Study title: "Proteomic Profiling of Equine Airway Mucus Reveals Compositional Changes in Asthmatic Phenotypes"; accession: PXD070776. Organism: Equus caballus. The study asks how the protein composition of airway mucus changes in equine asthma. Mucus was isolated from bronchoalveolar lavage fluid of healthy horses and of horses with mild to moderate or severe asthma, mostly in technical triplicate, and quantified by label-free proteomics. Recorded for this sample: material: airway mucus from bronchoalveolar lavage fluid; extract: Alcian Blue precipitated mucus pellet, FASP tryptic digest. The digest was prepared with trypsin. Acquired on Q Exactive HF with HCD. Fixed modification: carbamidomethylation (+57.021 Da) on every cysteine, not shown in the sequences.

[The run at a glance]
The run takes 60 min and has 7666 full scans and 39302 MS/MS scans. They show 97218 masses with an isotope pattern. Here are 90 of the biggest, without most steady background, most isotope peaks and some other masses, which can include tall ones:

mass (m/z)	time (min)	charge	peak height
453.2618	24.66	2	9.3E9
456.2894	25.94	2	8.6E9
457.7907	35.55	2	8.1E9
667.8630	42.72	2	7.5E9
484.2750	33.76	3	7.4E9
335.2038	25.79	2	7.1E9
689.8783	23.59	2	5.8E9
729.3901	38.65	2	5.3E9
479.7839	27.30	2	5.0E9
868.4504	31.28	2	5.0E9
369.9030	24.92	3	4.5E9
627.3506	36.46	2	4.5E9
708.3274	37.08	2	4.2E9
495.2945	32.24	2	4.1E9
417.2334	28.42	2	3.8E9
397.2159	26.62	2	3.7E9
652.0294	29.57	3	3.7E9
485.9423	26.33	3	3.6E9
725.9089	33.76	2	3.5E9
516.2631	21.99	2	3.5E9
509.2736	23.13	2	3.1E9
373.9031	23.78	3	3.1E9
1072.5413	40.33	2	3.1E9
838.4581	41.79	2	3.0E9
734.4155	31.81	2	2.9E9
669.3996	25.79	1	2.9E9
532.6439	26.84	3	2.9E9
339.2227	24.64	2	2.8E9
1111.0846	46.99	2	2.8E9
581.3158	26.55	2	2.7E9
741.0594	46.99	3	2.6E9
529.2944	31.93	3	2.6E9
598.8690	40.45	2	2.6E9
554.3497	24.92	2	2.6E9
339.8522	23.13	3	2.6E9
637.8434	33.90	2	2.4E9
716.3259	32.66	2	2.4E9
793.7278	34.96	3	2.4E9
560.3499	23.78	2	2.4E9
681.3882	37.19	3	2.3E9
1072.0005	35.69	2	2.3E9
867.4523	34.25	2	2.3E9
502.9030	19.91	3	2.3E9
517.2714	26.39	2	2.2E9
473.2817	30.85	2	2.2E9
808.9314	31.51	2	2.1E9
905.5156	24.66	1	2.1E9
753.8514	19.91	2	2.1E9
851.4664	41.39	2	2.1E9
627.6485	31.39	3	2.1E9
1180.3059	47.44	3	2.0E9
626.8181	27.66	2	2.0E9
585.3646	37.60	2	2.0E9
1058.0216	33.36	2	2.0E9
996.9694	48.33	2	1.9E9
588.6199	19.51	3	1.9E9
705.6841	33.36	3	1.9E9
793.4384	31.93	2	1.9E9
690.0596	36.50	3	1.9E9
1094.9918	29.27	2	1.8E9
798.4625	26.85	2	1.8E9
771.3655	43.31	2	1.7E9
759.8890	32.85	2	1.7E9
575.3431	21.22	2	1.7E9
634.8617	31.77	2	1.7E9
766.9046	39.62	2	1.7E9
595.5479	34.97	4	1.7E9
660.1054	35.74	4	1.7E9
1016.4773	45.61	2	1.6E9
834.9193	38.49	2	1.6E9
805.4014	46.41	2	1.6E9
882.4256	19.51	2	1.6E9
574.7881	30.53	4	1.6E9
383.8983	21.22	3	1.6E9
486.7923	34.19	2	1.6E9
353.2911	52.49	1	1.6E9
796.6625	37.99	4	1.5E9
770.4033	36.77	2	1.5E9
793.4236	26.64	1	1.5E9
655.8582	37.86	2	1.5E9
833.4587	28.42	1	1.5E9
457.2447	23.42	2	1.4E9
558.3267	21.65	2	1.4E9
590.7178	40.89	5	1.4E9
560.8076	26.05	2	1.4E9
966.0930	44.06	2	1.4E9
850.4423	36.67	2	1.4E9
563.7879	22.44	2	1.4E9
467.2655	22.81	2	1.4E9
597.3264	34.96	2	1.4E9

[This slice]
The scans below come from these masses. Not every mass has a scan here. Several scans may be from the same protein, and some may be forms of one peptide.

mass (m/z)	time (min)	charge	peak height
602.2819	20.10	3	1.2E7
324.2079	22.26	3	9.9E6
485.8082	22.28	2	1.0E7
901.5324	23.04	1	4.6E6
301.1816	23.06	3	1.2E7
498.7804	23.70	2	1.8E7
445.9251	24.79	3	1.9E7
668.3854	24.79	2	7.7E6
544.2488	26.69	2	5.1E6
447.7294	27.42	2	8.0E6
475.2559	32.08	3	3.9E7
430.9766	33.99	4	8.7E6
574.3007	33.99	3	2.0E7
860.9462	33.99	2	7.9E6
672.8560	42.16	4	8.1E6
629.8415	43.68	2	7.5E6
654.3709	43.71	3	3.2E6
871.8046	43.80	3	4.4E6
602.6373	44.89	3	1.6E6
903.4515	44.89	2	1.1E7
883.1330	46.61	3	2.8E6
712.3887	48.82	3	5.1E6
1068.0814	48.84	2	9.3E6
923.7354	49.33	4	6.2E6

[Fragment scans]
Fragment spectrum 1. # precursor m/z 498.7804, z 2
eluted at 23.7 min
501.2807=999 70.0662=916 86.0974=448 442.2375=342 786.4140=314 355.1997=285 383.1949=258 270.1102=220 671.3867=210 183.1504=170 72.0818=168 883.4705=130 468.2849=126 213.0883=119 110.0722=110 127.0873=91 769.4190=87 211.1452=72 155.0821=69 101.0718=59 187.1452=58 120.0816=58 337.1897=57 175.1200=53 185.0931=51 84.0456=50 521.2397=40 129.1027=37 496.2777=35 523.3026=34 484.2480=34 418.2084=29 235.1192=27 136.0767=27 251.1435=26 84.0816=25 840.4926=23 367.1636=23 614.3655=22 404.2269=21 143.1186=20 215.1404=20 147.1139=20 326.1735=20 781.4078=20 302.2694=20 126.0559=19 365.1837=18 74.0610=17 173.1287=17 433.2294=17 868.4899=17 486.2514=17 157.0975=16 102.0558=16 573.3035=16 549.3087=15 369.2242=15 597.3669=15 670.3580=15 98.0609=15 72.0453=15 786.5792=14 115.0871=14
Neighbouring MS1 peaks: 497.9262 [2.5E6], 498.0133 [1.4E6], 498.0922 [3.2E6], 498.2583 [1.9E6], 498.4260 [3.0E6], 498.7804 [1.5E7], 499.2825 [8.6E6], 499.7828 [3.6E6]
Sequence: LPDGIPAGTR (prob. 99%)
Peak labels: 175.12 [y1] | 404.23 [y4] | 501.28 [y5] | 251.14 [y5(2+)] | 614.37 [y6] | 671.39 [y7] | 786.41 [y8] | 883.47 [y9] | 442.24 [y9(2+)] | 211.15 [b2] | 326.17 [b3] | 383.19 [b4] | 496.28 [b5] | 433.23 [y9-H2O(2+)] | 365.18 [b4-H2O] | 183.15 [a2] | 355.20 [a4] | 468.28 [a5] | 185.09 [internal-PD-CO] | 213.09 [internal-PD] | 270.11 [internal-PDG] | 70.07 [immonium P] | 74.06 [immonium T] | 86.10 [immonium L/I]

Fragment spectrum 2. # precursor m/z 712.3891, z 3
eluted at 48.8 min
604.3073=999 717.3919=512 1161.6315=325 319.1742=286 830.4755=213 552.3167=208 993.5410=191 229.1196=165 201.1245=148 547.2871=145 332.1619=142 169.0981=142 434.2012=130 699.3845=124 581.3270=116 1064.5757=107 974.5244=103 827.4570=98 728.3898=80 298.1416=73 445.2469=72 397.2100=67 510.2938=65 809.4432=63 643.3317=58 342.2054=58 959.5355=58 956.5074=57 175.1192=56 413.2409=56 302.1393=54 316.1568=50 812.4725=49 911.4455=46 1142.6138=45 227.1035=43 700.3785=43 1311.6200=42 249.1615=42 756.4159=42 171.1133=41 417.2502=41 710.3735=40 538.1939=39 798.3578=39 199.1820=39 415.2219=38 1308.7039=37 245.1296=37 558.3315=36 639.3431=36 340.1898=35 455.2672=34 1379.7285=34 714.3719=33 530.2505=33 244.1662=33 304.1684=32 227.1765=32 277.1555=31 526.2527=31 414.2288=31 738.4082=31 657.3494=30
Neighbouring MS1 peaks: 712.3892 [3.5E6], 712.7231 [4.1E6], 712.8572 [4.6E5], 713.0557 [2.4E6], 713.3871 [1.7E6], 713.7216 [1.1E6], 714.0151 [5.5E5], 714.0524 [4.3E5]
Sequence: VESVDLLAFPAYLLGIDSGR (prob. 99%)
Peak labels: 175.12 [y1] | 319.17 [y3] | 434.20 [y4] | 547.29 [y5] | 604.31 [y6] | 717.39 [y7] | 830.48 [y8] | 993.54 [y9] | 1064.58 [y10] | 1161.63 [y11] | 1308.70 [y12] | 1379.73 [y13] | 229.12 [b2] | 415.22 [b4] | 530.25 [b5] | 643.33 [b6] | 756.42 [b7] | 827.46 [b8] | 974.52 [b9] | 1142.61 [b11] | 699.38 [y7-H2O] | 812.47 [y8-H2O] | 298.14 [b3-H2O] | 397.21 [b4-H2O] | 738.41 [b7-H2O] | 809.44 [b8-H2O] | 956.51 [b9-H2O] | 201.12 [a2] | 169.10 [internal-PA] | 171.11 [internal-LG] | 199.18 [internal-LL-CO] | 227.18 [internal-LL] | 245.13 [internal-FP] | 249.16 [internal-YL-CO] | 277.16 [internal-YL] | 332.16 [internal-PAY] | 342.21 [internal-DLL] | 413.24 [internal-DLLA] | 445.25 [internal-PAYL] | 558.33 [internal-PAYLL]

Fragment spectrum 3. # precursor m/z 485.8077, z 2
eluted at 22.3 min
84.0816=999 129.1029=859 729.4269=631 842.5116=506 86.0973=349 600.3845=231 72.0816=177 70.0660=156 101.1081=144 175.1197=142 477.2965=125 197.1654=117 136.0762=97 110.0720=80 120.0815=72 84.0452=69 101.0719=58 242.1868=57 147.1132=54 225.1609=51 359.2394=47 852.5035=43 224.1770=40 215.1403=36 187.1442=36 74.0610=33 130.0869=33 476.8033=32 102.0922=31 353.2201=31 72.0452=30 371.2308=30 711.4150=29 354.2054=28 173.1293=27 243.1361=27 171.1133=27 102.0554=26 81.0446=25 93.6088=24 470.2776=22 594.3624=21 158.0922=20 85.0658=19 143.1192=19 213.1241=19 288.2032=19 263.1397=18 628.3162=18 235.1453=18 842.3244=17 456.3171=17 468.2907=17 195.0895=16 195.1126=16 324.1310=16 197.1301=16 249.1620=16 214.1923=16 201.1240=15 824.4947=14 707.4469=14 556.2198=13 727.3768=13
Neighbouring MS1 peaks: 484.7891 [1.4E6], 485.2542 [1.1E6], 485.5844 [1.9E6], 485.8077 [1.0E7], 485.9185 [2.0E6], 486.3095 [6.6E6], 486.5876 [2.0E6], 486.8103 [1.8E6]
Sequence: KLEIQALR (prob. 99%)
Peak labels: 175.12 [y1] | 288.20 [y2] | 359.24 [y3] | 600.38 [y5] | 729.43 [y6] | 842.51 [y7] | 242.19 [b2] | 371.23 [b3] | 158.09 [y1-NH3] | 470.28 [y4-NH3] | 711.42 [y6-H2O] | 824.49 [y7-H2O] | 224.18 [b2-H2O] | 225.16 [b2-NH3] | 353.22 [b3-H2O] | 354.21 [b3-NH3] | 594.36 [b5-H2O] | 101.11 [a1] | 214.19 [a2] | 476.80 [parent-H2O(2+)] | 477.30 [parent-NH3(2+)] | 215.14 [internal-LE-CO] | 243.14 [internal-LE] | 84.05 [immonium E-H2O] | 84.08 [immonium K-NH3] | 86.10 [immonium L/I] | 101.07 [immonium Q] | 102.06 [immonium E]

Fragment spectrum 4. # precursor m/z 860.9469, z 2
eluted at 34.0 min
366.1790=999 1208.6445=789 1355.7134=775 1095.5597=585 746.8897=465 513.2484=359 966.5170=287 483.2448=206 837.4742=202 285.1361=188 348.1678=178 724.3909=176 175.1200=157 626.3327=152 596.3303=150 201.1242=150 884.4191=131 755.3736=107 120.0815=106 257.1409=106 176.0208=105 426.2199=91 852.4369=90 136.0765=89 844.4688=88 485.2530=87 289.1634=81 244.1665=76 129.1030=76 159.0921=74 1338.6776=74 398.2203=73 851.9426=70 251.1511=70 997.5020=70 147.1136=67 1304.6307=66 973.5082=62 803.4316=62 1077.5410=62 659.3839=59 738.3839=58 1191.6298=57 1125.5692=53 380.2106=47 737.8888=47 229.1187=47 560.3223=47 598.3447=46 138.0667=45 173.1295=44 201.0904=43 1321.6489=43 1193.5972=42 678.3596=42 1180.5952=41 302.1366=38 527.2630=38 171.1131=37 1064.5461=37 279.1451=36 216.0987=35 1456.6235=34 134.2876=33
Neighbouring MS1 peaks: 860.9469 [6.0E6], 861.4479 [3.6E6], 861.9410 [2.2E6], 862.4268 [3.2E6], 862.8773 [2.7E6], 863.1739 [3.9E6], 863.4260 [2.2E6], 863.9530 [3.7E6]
Sequence: N[+0.9840]LHFLEELQLGHNR (prob. 99%)
Peak labels: 175.12 [y1] | 289.16 [y2] | 426.22 [y3] | 483.24 [y4] | 596.33 [y5] | 724.39 [y6] | 837.47 [y7] | 966.52 [y8] | 1095.56 [y9] | 1208.64 [y10] | 1355.71 [y11] | 678.36 [y11(2+)] | 746.89 [y12(2+)] | 803.43 [y13(2+)] | 229.12 [b2] | 366.18 [b3] | 513.25 [b4] | 626.33 [b5] | 755.37 [b6] | 884.42 [b7] | 997.50 [b8] | 1125.57 [b9] | 1077.54 [y9-H2O] | 1338.68 [y11-NH3] | 737.89 [y12-H2O(2+)] | 738.38 [y12-NH3(2+)] | 348.17 [b3-H2O] | 201.12 [a2] | 485.25 [a4] | 851.94 [parent-H2O(2+)] | 852.44 [parent-NH3(2+)] | 171.11 [internal-LG] | 251.15 [internal-LH] | 257.14 [internal-HF-CO] | 285.14 [internal-HF] | 398.22 [internal-LHF] | 527.26 [internal-HFLE] | 120.08 [immonium F]

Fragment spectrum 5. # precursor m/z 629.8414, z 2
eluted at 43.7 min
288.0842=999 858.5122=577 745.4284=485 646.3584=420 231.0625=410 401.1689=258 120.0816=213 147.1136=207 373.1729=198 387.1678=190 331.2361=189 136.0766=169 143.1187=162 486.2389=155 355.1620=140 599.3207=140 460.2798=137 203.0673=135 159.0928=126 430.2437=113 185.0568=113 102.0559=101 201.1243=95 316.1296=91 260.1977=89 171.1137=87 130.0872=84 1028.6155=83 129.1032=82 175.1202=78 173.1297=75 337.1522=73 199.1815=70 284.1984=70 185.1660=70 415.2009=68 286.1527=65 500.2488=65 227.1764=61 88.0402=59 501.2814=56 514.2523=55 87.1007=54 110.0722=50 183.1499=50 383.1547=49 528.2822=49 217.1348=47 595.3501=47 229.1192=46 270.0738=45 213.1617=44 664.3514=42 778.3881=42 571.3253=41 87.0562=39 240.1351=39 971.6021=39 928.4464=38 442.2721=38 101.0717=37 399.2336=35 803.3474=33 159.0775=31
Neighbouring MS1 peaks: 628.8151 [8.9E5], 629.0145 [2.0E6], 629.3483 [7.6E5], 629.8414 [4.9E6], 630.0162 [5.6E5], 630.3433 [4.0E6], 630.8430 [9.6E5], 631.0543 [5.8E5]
Sequence: DDGLLVWEAIK (prob. 99%)
Peak labels: 147.11 [y1] | 260.20 [y2] | 331.24 [y3] | 460.28 [y4] | 646.36 [y5] | 745.43 [y6] | 858.51 [y7] | 971.60 [y8] | 1028.62 [y9] | 231.06 [b2] | 288.08 [b3] | 401.17 [b4] | 514.25 [b5] | 928.45 [b8] | 129.10 [y1-H2O] | 130.09 [y1-NH3] | 442.27 [y4-H2O] | 270.07 [b3-H2O] | 383.15 [b4-H2O] | 88.04 [a1] | 203.07 [a2] | 373.17 [a4] | 143.12 [internal-GL-CO] | 171.11 [internal-GL] | 185.17 [internal-LV-CO] | 199.18 [internal-LL-CO] | 213.16 [internal-LV] | 227.18 [internal-LL] | 284.20 [internal-GLL] | 316.13 [internal-WE] | 387.17 [internal-WEA] | 415.20 [internal-VWE] | 486.24 [internal-VWEA] | 528.28 [internal-LVWE] | 102.06 [immonium E] | 159.09 [immonium W]

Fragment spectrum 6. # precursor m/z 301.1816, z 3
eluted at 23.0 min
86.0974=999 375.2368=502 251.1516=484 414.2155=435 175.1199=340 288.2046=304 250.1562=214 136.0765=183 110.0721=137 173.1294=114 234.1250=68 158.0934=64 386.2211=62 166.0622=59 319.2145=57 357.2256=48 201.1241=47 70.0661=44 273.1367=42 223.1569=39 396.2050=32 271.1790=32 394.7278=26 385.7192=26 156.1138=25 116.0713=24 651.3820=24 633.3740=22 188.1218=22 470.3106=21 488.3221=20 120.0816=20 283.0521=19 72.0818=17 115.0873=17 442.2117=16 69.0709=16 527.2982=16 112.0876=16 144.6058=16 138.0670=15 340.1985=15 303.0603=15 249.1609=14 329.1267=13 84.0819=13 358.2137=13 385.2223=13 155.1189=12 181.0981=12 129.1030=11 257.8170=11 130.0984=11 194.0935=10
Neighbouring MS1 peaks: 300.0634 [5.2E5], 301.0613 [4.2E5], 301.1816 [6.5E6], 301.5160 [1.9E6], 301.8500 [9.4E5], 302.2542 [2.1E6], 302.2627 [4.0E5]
Sequence: LHYLSLR (prob. 99%)
Peak labels: 175.12 [y1] | 288.20 [y2] | 144.61 [y2(2+)] | 375.24 [y3] | 188.12 [y3(2+)] | 488.32 [y4] | 651.38 [y5] | 394.73 [y6(2+)] | 251.15 [b2] | 414.22 [b3] | 527.30 [b4] | 158.09 [y1-NH3] | 271.18 [y2-NH3] | 357.23 [y3-H2O] | 358.21 [y3-NH3] | 470.31 [y4-H2O] | 633.37 [y5-H2O] | 385.72 [y6-H2O(2+)] | 396.21 [b3-H2O] | 223.16 [a2] | 386.22 [a3] | 173.13 [internal-LS-CO] | 201.12 [internal-LS] | 86.10 [immonium L/I] | 110.07 [immonium H] | 112.09 [immonium R-NH3] | 136.08 [immonium Y]

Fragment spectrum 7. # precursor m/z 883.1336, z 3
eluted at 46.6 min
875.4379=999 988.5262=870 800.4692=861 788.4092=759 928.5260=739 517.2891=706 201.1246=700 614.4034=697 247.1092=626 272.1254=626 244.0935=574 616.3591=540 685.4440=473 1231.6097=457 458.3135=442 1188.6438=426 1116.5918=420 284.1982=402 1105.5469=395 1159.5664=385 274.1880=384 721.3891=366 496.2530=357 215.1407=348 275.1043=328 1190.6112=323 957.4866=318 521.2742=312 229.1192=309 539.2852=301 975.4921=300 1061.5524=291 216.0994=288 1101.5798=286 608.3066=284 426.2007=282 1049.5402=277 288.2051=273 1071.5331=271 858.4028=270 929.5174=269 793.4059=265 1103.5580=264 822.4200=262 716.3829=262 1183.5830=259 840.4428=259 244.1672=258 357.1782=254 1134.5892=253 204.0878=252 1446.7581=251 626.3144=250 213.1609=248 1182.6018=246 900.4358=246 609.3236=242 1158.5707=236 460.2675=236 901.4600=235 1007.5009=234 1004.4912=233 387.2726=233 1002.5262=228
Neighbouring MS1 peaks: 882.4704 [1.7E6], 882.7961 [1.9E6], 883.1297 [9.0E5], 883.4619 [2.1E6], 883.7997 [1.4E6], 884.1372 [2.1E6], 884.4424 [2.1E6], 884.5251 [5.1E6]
Sequence: LGLIFVVNDSEDIDGMQDAGVAVLR selected as M+1 (prob. 85%); or LGLIFVVN[+0.9840]DSEDIDGMQDAGVAVLR (prob. 5%)
Peak labels (top candidate): 288.21 [y2] | 387.27 [y3] | 458.31 [y4] | 614.40 [y6] | 685.44 [y7] | 800.47 [y8] | 928.53 [y9] | 1116.59 [y11] | 1231.61 [y12] | 284.20 [b3] | 521.27 [y10-H2O(2+)] | 244.09 [internal-DAG]

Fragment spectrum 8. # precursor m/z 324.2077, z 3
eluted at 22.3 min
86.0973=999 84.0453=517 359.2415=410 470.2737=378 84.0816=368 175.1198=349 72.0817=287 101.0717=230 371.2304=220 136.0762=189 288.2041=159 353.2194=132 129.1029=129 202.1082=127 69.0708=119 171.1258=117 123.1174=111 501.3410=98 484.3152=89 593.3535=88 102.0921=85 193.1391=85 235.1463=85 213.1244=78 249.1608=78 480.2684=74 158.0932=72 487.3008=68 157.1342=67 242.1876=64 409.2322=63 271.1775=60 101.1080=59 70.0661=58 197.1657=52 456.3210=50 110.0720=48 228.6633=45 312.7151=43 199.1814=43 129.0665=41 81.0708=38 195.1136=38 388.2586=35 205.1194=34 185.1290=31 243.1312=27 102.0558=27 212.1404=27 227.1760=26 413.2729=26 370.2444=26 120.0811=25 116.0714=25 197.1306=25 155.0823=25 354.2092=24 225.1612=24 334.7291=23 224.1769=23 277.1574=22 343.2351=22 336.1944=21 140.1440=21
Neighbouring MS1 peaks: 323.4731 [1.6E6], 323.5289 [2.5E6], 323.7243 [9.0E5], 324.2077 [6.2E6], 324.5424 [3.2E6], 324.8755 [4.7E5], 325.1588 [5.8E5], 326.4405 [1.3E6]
Same neutral mass as scan 3, at another charge and at about the same time. Shared peaks include scan 3's b2, b3, y1, y2 and y3.
Sequence: KLEIQALR (prob. 99%)
Peak labels: 175.12 [y1] | 288.20 [y2] | 359.24 [y3] | 487.30 [y4] | 242.19 [b2] | 371.23 [b3] | 484.32 [b4] | 158.09 [y1-NH3] | 271.18 [y2-NH3] | 470.27 [y4-NH3] | 224.18 [b2-H2O] | 225.16 [b2-NH3] | 353.22 [b3-H2O] | 101.11 [a1] | 343.24 [a3] | 456.32 [a4] | 157.13 [internal-AL-CO] | 185.13 [internal-AL] | 84.05 [immonium E-H2O] | 84.08 [immonium K-NH3] | 86.10 [immonium L/I] | 101.07 [immonium Q] | 102.06 [immonium E]

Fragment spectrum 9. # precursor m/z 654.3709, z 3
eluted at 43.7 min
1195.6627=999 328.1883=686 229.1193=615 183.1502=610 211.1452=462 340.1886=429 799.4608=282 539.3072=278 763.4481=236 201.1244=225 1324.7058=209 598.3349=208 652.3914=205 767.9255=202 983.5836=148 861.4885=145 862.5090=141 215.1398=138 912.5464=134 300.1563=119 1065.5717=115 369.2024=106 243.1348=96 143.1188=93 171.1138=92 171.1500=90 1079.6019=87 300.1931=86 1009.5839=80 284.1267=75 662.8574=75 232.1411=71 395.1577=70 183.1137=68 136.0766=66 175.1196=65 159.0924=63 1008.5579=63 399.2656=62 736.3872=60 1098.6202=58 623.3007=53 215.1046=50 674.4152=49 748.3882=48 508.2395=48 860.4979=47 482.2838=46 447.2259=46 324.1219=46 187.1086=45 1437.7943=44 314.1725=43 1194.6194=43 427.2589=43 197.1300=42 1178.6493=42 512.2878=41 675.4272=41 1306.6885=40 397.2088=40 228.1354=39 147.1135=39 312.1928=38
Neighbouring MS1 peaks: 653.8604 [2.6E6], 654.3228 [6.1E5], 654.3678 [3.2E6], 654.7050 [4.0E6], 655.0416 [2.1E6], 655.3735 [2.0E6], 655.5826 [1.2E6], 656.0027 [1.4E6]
Sequence: IDVVPIEPDALFLGLHGR (prob. 99%)
Peak labels: 175.12 [y1] | 232.14 [y2] | 369.20 [y3] | 482.28 [y4] | 539.31 [y5] | 652.39 [y6] | 799.46 [y7] | 912.55 [y8] | 983.58 [y9] | 1098.62 [y10] | 1195.66 [y11] | 598.33 [y11(2+)] | 1324.71 [y12] | 662.86 [y12(2+)] | 1437.79 [y13] | 767.93 [y14(2+)] | 229.12 [b2] | 328.19 [b3] | 427.26 [b4] | 1306.69 [y12-H2O] | 201.12 [a2] | 300.19 [a3] | 143.12 [internal-LG-CO] | 171.11 [internal-LG] | 183.15 [internal-PI-CO] | 187.11 [internal-DV-CO] | 197.13 [internal-VP] | 211.15 [internal-PI] | 215.10 [internal-DV] | 215.14 [internal-IE-CO] | 243.13 [internal-IE] | 284.13 [internal-PDA] | 300.16 [internal-DAL] | 314.17 [internal-DVV] | 340.19 [internal-PIE] | 397.21 [internal-PDAL] | 447.23 [internal-DALF]

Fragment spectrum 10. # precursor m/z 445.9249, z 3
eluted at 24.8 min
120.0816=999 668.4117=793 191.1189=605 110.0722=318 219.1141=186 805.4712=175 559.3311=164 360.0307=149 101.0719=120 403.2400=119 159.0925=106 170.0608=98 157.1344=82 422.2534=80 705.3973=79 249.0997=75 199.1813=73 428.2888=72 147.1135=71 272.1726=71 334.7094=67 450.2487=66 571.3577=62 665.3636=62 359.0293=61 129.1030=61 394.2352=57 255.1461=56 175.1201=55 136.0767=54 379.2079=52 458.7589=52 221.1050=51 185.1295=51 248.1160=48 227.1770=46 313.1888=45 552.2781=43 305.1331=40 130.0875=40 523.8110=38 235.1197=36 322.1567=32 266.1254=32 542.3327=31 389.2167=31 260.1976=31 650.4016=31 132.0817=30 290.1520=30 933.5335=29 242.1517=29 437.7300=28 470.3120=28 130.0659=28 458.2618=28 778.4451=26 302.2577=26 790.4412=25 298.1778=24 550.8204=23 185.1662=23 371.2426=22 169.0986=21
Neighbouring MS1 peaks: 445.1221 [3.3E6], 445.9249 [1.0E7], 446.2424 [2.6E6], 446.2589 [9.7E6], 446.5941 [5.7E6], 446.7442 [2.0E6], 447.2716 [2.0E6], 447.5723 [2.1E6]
Sequence: AFALQHPTVVPR (prob. 99%)
Peak labels: 175.12 [y1] | 272.17 [y2] | 371.24 [y3] | 470.31 [y4] | 571.36 [y5] | 668.41 [y6] | 334.71 [y6(2+)] | 805.47 [y7] | 933.53 [y8] | 523.81 [y9(2+)] | 559.33 [y10(2+)] | 219.11 [b2] | 290.15 [b3] | 403.24 [b4] | 255.15 [y2-NH3] | 650.40 [y6-H2O] | 394.24 [y7-H2O(2+)] | 458.26 [y8-H2O(2+)] | 458.76 [y8-NH3(2+)] | 550.82 [y10-NH3(2+)] | 191.12 [a2] | 157.13 [internal-AL-CO] | 185.13 [internal-AL] | 235.12 [internal-HP] | 242.15 [internal-LQ] | 266.13 [internal-QH] | 298.18 [internal-PTV] | 313.19 [internal-ALQ] | 379.21 [internal-LQH] | 450.25 [internal-ALQH] | 101.07 [immonium Q] | 110.07 [immonium H] | 120.08 [immonium F]

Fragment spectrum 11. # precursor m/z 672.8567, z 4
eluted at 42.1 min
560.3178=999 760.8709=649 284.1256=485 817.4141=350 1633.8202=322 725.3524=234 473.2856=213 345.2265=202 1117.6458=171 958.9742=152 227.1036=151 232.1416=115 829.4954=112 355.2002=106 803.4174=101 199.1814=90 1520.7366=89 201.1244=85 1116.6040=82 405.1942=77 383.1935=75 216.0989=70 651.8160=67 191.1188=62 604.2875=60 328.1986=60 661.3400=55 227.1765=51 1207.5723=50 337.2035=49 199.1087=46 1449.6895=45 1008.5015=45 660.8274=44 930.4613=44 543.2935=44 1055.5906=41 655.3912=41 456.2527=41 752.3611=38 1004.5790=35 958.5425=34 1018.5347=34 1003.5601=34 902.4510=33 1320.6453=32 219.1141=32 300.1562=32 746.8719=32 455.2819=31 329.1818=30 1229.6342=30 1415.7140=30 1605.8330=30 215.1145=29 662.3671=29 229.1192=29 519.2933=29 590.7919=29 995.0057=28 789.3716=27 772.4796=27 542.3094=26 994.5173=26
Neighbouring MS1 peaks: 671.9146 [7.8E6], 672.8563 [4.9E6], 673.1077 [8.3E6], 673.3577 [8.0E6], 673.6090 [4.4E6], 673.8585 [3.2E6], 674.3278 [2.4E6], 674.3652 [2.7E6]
Sequence: AFWLDVSHNHLEALPEGVLSQLGR (prob. 99%)
Peak labels: 232.14 [y2] | 345.23 [y3] | 473.29 [y4] | 560.32 [y5] | 337.20 [y6(2+)] | 829.50 [y8] | 958.54 [y9] | 1055.59 [y10] | 219.11 [b2] | 405.19 [b3] | 1207.57 [b10] | 604.29 [b10(2+)] | 1320.65 [b11] | 660.83 [b11(2+)] | 1449.69 [b12] | 725.35 [b12(2+)] | 1520.74 [b13] | 760.87 [b13(2+)] | 1633.82 [b14] | 817.41 [b14(2+)] | 930.46 [b16(2+)] | 958.97 [b17(2+)] | 1008.50 [b18(2+)] | 215.11 [y2-NH3] | 328.20 [y3-NH3] | 542.31 [y5-H2O] | 543.29 [y5-NH3] | 655.39 [y6-H2O] | 519.29 [y10-H2O(2+)] | 752.36 [b13-NH3(2+)] | 191.12 [a2] | 1605.83 [a14] | 199.11 [internal-PE-CO] | 201.12 [internal-LS] | 216.10 [internal-SQ] | 227.10 [internal-PE] | 229.12 [internal-LD] | 284.13 [internal-PEG] | 329.18 [internal-LSQ] | 383.19 [internal-PEGV]

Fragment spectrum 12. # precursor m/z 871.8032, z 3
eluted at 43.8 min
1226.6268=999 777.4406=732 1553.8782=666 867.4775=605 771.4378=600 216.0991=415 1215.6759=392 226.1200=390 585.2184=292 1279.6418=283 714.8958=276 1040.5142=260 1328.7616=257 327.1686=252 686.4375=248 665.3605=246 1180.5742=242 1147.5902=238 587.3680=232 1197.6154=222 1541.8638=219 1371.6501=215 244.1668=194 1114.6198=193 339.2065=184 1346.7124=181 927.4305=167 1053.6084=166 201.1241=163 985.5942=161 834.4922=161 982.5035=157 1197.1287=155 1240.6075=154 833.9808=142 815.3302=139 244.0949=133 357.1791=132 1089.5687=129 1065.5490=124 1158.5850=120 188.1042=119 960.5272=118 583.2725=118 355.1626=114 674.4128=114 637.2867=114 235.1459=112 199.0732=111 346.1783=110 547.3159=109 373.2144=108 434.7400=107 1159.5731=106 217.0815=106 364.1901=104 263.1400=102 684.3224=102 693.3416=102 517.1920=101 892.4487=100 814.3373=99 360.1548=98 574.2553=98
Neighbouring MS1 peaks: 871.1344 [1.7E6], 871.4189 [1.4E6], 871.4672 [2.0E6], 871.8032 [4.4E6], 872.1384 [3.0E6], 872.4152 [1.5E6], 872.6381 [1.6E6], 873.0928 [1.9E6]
Sequence: QSGVDDMVLLPQITEDAIVGNLRK selected as M+2 (prob. 90%)
Peak labels: 587.37 [y5] | 686.44 [y6] | 985.59 [y9] | 1114.62 [y10] | 1215.68 [y11] | 1328.76 [y12] | 1553.88 [y14] | 777.44 [y14(2+)] | 833.98 [y15(2+)] | 216.10 [b2] | 199.07 [b2-NH3] | 355.16 [b4-NH3] | 585.22 [b6-NH3] | 814.34 [b8-H2O] | 815.33 [b8-NH3] | 927.43 [b9-H2O] | 1040.51 [b10-H2O] | 188.10 [a2] | 339.21 [internal-LPQ] | 684.32 [internal-PQITED]

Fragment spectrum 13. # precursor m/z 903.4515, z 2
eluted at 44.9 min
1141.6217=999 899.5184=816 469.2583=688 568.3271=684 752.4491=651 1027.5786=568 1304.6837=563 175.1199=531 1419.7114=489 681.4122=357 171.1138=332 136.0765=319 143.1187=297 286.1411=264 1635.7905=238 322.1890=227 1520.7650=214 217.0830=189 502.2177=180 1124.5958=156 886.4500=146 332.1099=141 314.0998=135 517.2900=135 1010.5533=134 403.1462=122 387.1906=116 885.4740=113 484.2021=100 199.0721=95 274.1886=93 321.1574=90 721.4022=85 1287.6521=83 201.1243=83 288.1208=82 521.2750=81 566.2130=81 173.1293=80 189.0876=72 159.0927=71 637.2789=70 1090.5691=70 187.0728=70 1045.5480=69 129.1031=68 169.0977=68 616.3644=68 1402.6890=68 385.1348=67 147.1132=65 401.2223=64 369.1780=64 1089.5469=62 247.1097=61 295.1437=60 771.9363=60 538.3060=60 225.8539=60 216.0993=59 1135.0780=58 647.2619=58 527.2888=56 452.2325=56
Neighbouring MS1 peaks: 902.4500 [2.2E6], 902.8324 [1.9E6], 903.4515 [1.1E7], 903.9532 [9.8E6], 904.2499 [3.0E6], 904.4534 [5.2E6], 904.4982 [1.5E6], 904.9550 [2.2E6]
Sequence: VADTDYNQFAIVFFR (prob. 99%)
Peak labels: 175.12 [y1] | 322.19 [y2] | 469.26 [y3] | 568.33 [y4] | 681.41 [y5] | 752.45 [y6] | 899.52 [y7] | 1027.58 [y8] | 1141.62 [y9] | 1304.68 [y10] | 1419.71 [y11] | 1520.77 [y12] | 1635.79 [y13] | 171.11 [b2] | 286.14 [b3] | 387.19 [b4] | 502.22 [b5] | 452.23 [y3-NH3] | 1010.55 [y8-NH3] | 1124.60 [y9-NH3] | 1287.65 [y10-NH3] | 1402.69 [y11-NH3] | 369.18 [b4-H2O] | 484.20 [b5-H2O] | 143.12 [a2] | 187.07 [internal-AD] | 189.09 [internal-DT-CO] | 199.07 [internal-DT-H2O] | 217.08 [internal-DT] | 288.12 [internal-ADT] | 295.14 [internal-FF] | 314.10 [internal-DTD-H2O] | 332.11 [internal-DTD] | 403.15 [internal-ADTD] | 136.08 [immonium Y]

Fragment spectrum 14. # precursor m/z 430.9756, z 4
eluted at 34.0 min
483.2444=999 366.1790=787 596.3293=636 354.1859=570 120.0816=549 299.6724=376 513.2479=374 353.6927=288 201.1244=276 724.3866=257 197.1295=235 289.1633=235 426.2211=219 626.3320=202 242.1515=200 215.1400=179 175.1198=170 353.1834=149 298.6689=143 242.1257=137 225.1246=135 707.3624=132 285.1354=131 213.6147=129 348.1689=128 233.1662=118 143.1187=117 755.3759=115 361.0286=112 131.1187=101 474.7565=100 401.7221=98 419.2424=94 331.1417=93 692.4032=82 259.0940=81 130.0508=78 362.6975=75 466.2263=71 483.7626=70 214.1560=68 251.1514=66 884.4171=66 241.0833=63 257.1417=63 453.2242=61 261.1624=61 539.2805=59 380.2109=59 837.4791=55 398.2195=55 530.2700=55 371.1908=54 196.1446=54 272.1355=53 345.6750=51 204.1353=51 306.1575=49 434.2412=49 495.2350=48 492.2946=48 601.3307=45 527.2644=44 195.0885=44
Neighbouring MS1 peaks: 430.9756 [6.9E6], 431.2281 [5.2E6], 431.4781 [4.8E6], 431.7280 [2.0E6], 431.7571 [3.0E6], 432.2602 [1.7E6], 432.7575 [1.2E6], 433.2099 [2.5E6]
Same neutral mass as scan 4, at another charge and at about the same time. Shared peaks include scan 4's b7, y1, y2, y3, y4, y5, y6 and y7.
Sequence: N[+0.9840]LHFLEELQLGHNR (prob. 98%)
Peak labels: 175.12 [y1] | 289.16 [y2] | 426.22 [y3] | 213.61 [y3(2+)] | 483.24 [y4] | 242.13 [y4(2+)] | 596.33 [y5] | 298.67 [y5(2+)] | 724.39 [y6] | 362.70 [y6(2+)] | 837.48 [y7] | 419.24 [y7(2+)] | 483.76 [y8(2+)] | 366.18 [b3] | 513.25 [b4] | 626.33 [b5] | 755.38 [b6] | 884.42 [b7] | 272.14 [y2-NH3] | 707.36 [y6-NH3] | 354.19 [y6-NH3(2+)] | 474.76 [y8-H2O(2+)] | 539.28 [y9-H2O(2+)] | 348.17 [b3-H2O] | 495.24 [b4-H2O] | 201.12 [a2] | 195.09 [internal-GH] | 214.16 [internal-LQ-CO] | 233.17 [internal-FL-CO] | 241.08 [internal-EE-H2O] | 242.15 [internal-LQ] | 251.15 [internal-LH] | 257.14 [internal-HF-CO] | 259.09 [internal-EE] | 261.16 [internal-FL] | 285.14 [internal-HF] | 398.22 [internal-LHF] | 527.26 [internal-HFLE] | 120.08 [immonium F]

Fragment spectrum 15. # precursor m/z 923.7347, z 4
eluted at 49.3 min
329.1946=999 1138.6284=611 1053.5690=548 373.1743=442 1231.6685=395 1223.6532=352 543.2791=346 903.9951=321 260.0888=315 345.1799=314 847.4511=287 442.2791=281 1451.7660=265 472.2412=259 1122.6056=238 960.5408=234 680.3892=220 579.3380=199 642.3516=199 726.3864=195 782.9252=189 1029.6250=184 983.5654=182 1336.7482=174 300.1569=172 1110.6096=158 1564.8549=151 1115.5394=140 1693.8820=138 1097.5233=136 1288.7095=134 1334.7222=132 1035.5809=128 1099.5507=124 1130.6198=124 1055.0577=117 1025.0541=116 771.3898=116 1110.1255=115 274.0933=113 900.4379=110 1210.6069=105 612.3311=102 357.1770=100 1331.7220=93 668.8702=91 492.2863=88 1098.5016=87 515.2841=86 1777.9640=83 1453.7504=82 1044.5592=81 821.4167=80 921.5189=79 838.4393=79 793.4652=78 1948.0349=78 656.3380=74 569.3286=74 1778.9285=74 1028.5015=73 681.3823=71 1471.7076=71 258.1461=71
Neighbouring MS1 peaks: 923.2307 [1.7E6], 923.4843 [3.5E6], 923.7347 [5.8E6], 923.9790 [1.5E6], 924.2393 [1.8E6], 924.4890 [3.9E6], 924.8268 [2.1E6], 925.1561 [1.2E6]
Sequence: DSGIVAVEEQSLWGLGELLELDLTSNQLTHLPGR selected as M+2 (prob. 99%)
Peak labels: 329.19 [y3] | 442.28 [y4] | 579.34 [y5] | 680.39 [y6] | 793.47 [y7] | 921.52 [y8] | 1035.58 [y9] | 1122.61 [y10] | 1223.65 [y11] | 612.33 [y11(2+)] | 1336.75 [y12] | 668.87 [y12(2+)] | 1451.77 [y13] | 726.39 [y13(2+)] | 1564.85 [y14] | 782.93 [y14(2+)] | 1693.88 [y15] | 847.45 [y15(2+)] | 904.00 [y16(2+)] | 960.54 [y17(2+)] | 1025.05 [y18(2+)] | 1053.57 [y19(2+)] | 1110.13 [y20(2+)] | 1138.63 [y21(2+)] | 1231.67 [y22(2+)] | 1331.72 [y24(2+)] | 260.09 [b3] | 373.17 [b4] | 472.24 [b5] | 543.28 [b6] | 642.35 [b7] | 771.39 [b8] | 900.44 [b9] | 1028.50 [b10] | 1115.54 [b11] | 1471.71 [b14] | 838.44 [y15-H2O(2+)] | 1044.56 [y19-H2O(2+)] | 1778.93 [y33-H2O(2+)] | 1097.52 [b11-H2O] | 1098.50 [b11-NH3] | 1210.61 [b12-H2O] | 345.18 [a4] | 515.28 [a6] | 258.15 [internal-SGI] | 300.16 [internal-AVE] | 357.18 [internal-GLGE]

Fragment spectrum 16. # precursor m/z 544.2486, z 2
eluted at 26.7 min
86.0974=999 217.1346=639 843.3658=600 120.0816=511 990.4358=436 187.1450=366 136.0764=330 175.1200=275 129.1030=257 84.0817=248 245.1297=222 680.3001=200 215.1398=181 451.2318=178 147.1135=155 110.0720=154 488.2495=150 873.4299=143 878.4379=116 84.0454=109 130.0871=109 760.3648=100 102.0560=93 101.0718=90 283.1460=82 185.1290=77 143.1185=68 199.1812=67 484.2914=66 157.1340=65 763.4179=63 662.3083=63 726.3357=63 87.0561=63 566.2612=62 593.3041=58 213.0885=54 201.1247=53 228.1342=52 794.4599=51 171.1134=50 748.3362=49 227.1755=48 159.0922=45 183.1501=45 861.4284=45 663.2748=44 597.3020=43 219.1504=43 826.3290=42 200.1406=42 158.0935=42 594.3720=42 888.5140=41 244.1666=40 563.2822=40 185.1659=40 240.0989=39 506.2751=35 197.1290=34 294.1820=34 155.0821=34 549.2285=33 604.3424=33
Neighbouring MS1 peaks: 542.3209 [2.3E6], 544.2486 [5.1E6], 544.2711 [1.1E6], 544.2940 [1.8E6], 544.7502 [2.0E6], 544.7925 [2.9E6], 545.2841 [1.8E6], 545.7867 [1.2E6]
Sequence: PFYNDFER (prob. 99%)
Peak labels: 175.12 [y1] | 451.23 [y3] | 566.26 [y4] | 680.30 [y5] | 843.37 [y6] | 990.44 [y7] | 245.13 [b2] | 158.09 [y1-NH3] | 549.23 [y4-NH3] | 663.27 [y5-NH3] | 217.13 [a2] | 84.05 [immonium E-H2O] | 87.06 [immonium N] | 102.06 [immonium E] | 120.08 [immonium F] | 136.08 [immonium Y]

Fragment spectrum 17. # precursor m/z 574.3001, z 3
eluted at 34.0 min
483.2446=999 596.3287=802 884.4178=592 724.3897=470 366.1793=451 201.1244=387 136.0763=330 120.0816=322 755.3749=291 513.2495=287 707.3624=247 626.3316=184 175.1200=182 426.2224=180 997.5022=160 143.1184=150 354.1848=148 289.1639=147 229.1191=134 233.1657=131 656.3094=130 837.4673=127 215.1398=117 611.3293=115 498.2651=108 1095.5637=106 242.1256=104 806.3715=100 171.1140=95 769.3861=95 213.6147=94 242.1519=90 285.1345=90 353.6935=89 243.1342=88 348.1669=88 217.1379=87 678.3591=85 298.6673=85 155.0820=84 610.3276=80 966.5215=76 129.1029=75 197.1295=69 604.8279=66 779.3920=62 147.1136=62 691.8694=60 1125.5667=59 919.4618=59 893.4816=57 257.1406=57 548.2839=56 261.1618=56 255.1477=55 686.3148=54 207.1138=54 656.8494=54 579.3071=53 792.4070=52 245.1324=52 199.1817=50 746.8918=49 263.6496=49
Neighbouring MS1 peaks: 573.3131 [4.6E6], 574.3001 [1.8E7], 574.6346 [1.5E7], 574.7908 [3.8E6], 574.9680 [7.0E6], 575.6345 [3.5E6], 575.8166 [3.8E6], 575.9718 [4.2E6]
Same neutral mass as scan 4, in a different charge state and at about the same time. Shared peaks include that scan's y4, y5, y6, y7, y8, y9, y11(2+) and y12(2+).
Sequence: N[+0.9840]LHFLEELQLGHNR (prob. 98%)
Peak labels: 175.12 [y1] | 289.16 [y2] | 426.22 [y3] | 213.61 [y3(2+)] | 483.24 [y4] | 242.13 [y4(2+)] | 596.33 [y5] | 298.67 [y5(2+)] | 724.39 [y6] | 837.47 [y7] | 966.52 [y8] | 1095.56 [y9] | 548.28 [y9(2+)] | 604.83 [y10(2+)] | 678.36 [y11(2+)] | 746.89 [y12(2+)] | 498.27 [y12(3+)] | 229.12 [b2] | 366.18 [b3] | 513.25 [b4] | 626.33 [b5] | 755.37 [b6] | 884.42 [b7] | 997.50 [b8] | 1125.57 [b9] | 579.31 [y5-NH3] | 707.36 [y6-NH3] | 354.18 [y6-NH3(2+)] | 348.17 [b3-H2O] | 201.12 [a2] | 143.12 [internal-LG-CO] | 171.11 [internal-LG] | 215.14 [internal-LE-CO] | 233.17 [internal-FL-CO] | 242.15 [internal-LQ] | 243.13 [internal-LE] | 257.14 [internal-HF-CO] | 261.16 [internal-FL] | 285.13 [internal-HF] | 120.08 [immonium F]

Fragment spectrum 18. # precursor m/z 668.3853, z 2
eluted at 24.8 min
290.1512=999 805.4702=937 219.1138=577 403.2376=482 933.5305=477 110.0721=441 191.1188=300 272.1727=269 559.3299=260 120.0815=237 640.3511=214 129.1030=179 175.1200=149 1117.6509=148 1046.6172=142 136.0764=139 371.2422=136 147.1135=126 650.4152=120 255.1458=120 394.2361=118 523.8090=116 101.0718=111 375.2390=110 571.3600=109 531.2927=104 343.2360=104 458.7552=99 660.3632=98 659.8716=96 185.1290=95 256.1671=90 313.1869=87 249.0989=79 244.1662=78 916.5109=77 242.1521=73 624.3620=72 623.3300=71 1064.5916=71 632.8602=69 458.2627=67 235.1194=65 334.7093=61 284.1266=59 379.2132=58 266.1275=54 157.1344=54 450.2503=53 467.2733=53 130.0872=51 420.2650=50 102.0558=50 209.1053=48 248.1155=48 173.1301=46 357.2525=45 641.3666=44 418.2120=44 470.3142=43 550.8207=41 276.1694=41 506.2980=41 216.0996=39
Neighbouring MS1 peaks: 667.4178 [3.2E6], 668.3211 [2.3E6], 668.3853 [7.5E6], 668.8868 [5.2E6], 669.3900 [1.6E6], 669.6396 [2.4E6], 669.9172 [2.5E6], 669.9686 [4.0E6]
The same neutral mass as scan 10, in a different charge state and at about the same time. Recurring here: scan 10's y3, y4, y5, y6(2+), y7, y8, y9(2+) and y10(2+).
Sequence: AFALQHPTVVPR (prob. 99%)
Peak labels: 175.12 [y1] | 272.17 [y2] | 371.24 [y3] | 470.31 [y4] | 571.36 [y5] | 334.71 [y6(2+)] | 805.47 [y7] | 933.53 [y8] | 467.27 [y8(2+)] | 1046.62 [y9] | 523.81 [y9(2+)] | 1117.65 [y10] | 559.33 [y10(2+)] | 632.86 [y11(2+)] | 219.11 [b2] | 290.15 [b3] | 403.24 [b4] | 531.29 [b5] | 1064.59 [b10] | 255.15 [y2-NH3] | 394.24 [y7-H2O(2+)] | 916.51 [y8-NH3] | 458.26 [y8-H2O(2+)] | 458.76 [y8-NH3(2+)] | 550.82 [y10-NH3(2+)] | 191.12 [a2] | 375.24 [a4] | 659.87 [parent-NH3(2+)] | 157.13 [internal-AL-CO] | 185.13 [internal-AL] | 235.12 [internal-HP] | 242.15 [internal-LQ] | 266.13 [internal-QH] | 313.19 [internal-ALQ] | 379.21 [internal-LQH] | 450.25 [internal-ALQH] | 101.07 [immonium Q] | 110.07 [immonium H] | 120.08 [immonium F]

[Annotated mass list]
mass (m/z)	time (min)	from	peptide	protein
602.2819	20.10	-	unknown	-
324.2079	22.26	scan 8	KLEIQALR	MYO1F
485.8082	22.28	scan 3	KLEIQALR	MYO1F
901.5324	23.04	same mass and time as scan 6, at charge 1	LHYLSLR	IGFALS
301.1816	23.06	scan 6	LHYLSLR	IGFALS
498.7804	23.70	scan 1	LPDGIPAGTR	IGFALS
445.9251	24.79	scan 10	AFALQHPTVVPR	IGFALS
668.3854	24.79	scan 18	AFALQHPTVVPR	IGFALS
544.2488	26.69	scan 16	PFYNDFER	ALOX5
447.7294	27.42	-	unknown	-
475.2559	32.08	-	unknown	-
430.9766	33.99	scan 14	N[+0.9840]LHFLEELQLGHNR	IGFALS
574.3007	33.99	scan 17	N[+0.9840]LHFLEELQLGHNR	IGFALS
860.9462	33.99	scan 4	N[+0.9840]LHFLEELQLGHNR	IGFALS
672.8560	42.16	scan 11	AFWLDVSHNHLEALPEGVLSQLGR	IGFALS
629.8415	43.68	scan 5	DDGLLVWEAIK	ALOX5
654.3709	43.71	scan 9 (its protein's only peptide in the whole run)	IDVVPIEPDALFLGLHGR	IL1RN (rests on one peptide)
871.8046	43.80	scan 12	QSGVDDMVLLPQITEDAIVGNLRK selected as M+2	MYO1F
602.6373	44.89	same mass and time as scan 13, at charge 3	VADTDYNQFAIVFFR	LCN2
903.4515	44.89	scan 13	VADTDYNQFAIVFFR	LCN2
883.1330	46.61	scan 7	LGLIFVVNDSEDIDGMQDAGVAVLR selected as M+1	UGGT1
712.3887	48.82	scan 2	VESVDLLAFPAYLLGIDSGR	MYO1F
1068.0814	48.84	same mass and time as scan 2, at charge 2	VESVDLLAFPAYLLGIDSGR	MYO1F
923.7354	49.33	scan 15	DSGIVAVEEQSLWGLGELLELDLTSNQLTHLPGR selected as M+2	IGFALS

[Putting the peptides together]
- Scans 1, 4, 6, 10, 11, 14, 15, 17 and 18: 6 peptides of Insulin-like growth factor-binding protein complex acid labile subunit (IGFALS, A0A3Q2LBE4). These scans cover residues 306-315, 550-563, 657-690, 722-752 and 787-798 of its 843 residues.
- Scans 2, 3, 8 and 12: 3 peptides of Myosin IF (MYO1F, A0A9L0TSY5). These scans cover residues 53-76, 334-353 and 850-857 of its 1135 residues.
- Scans 5 and 16: 2 peptides of Polyunsaturated fatty acid 5-lipoxygenase (ALOX5, F6PM70). These scans cover residues 41-48 and 473-483 of its 702 residues.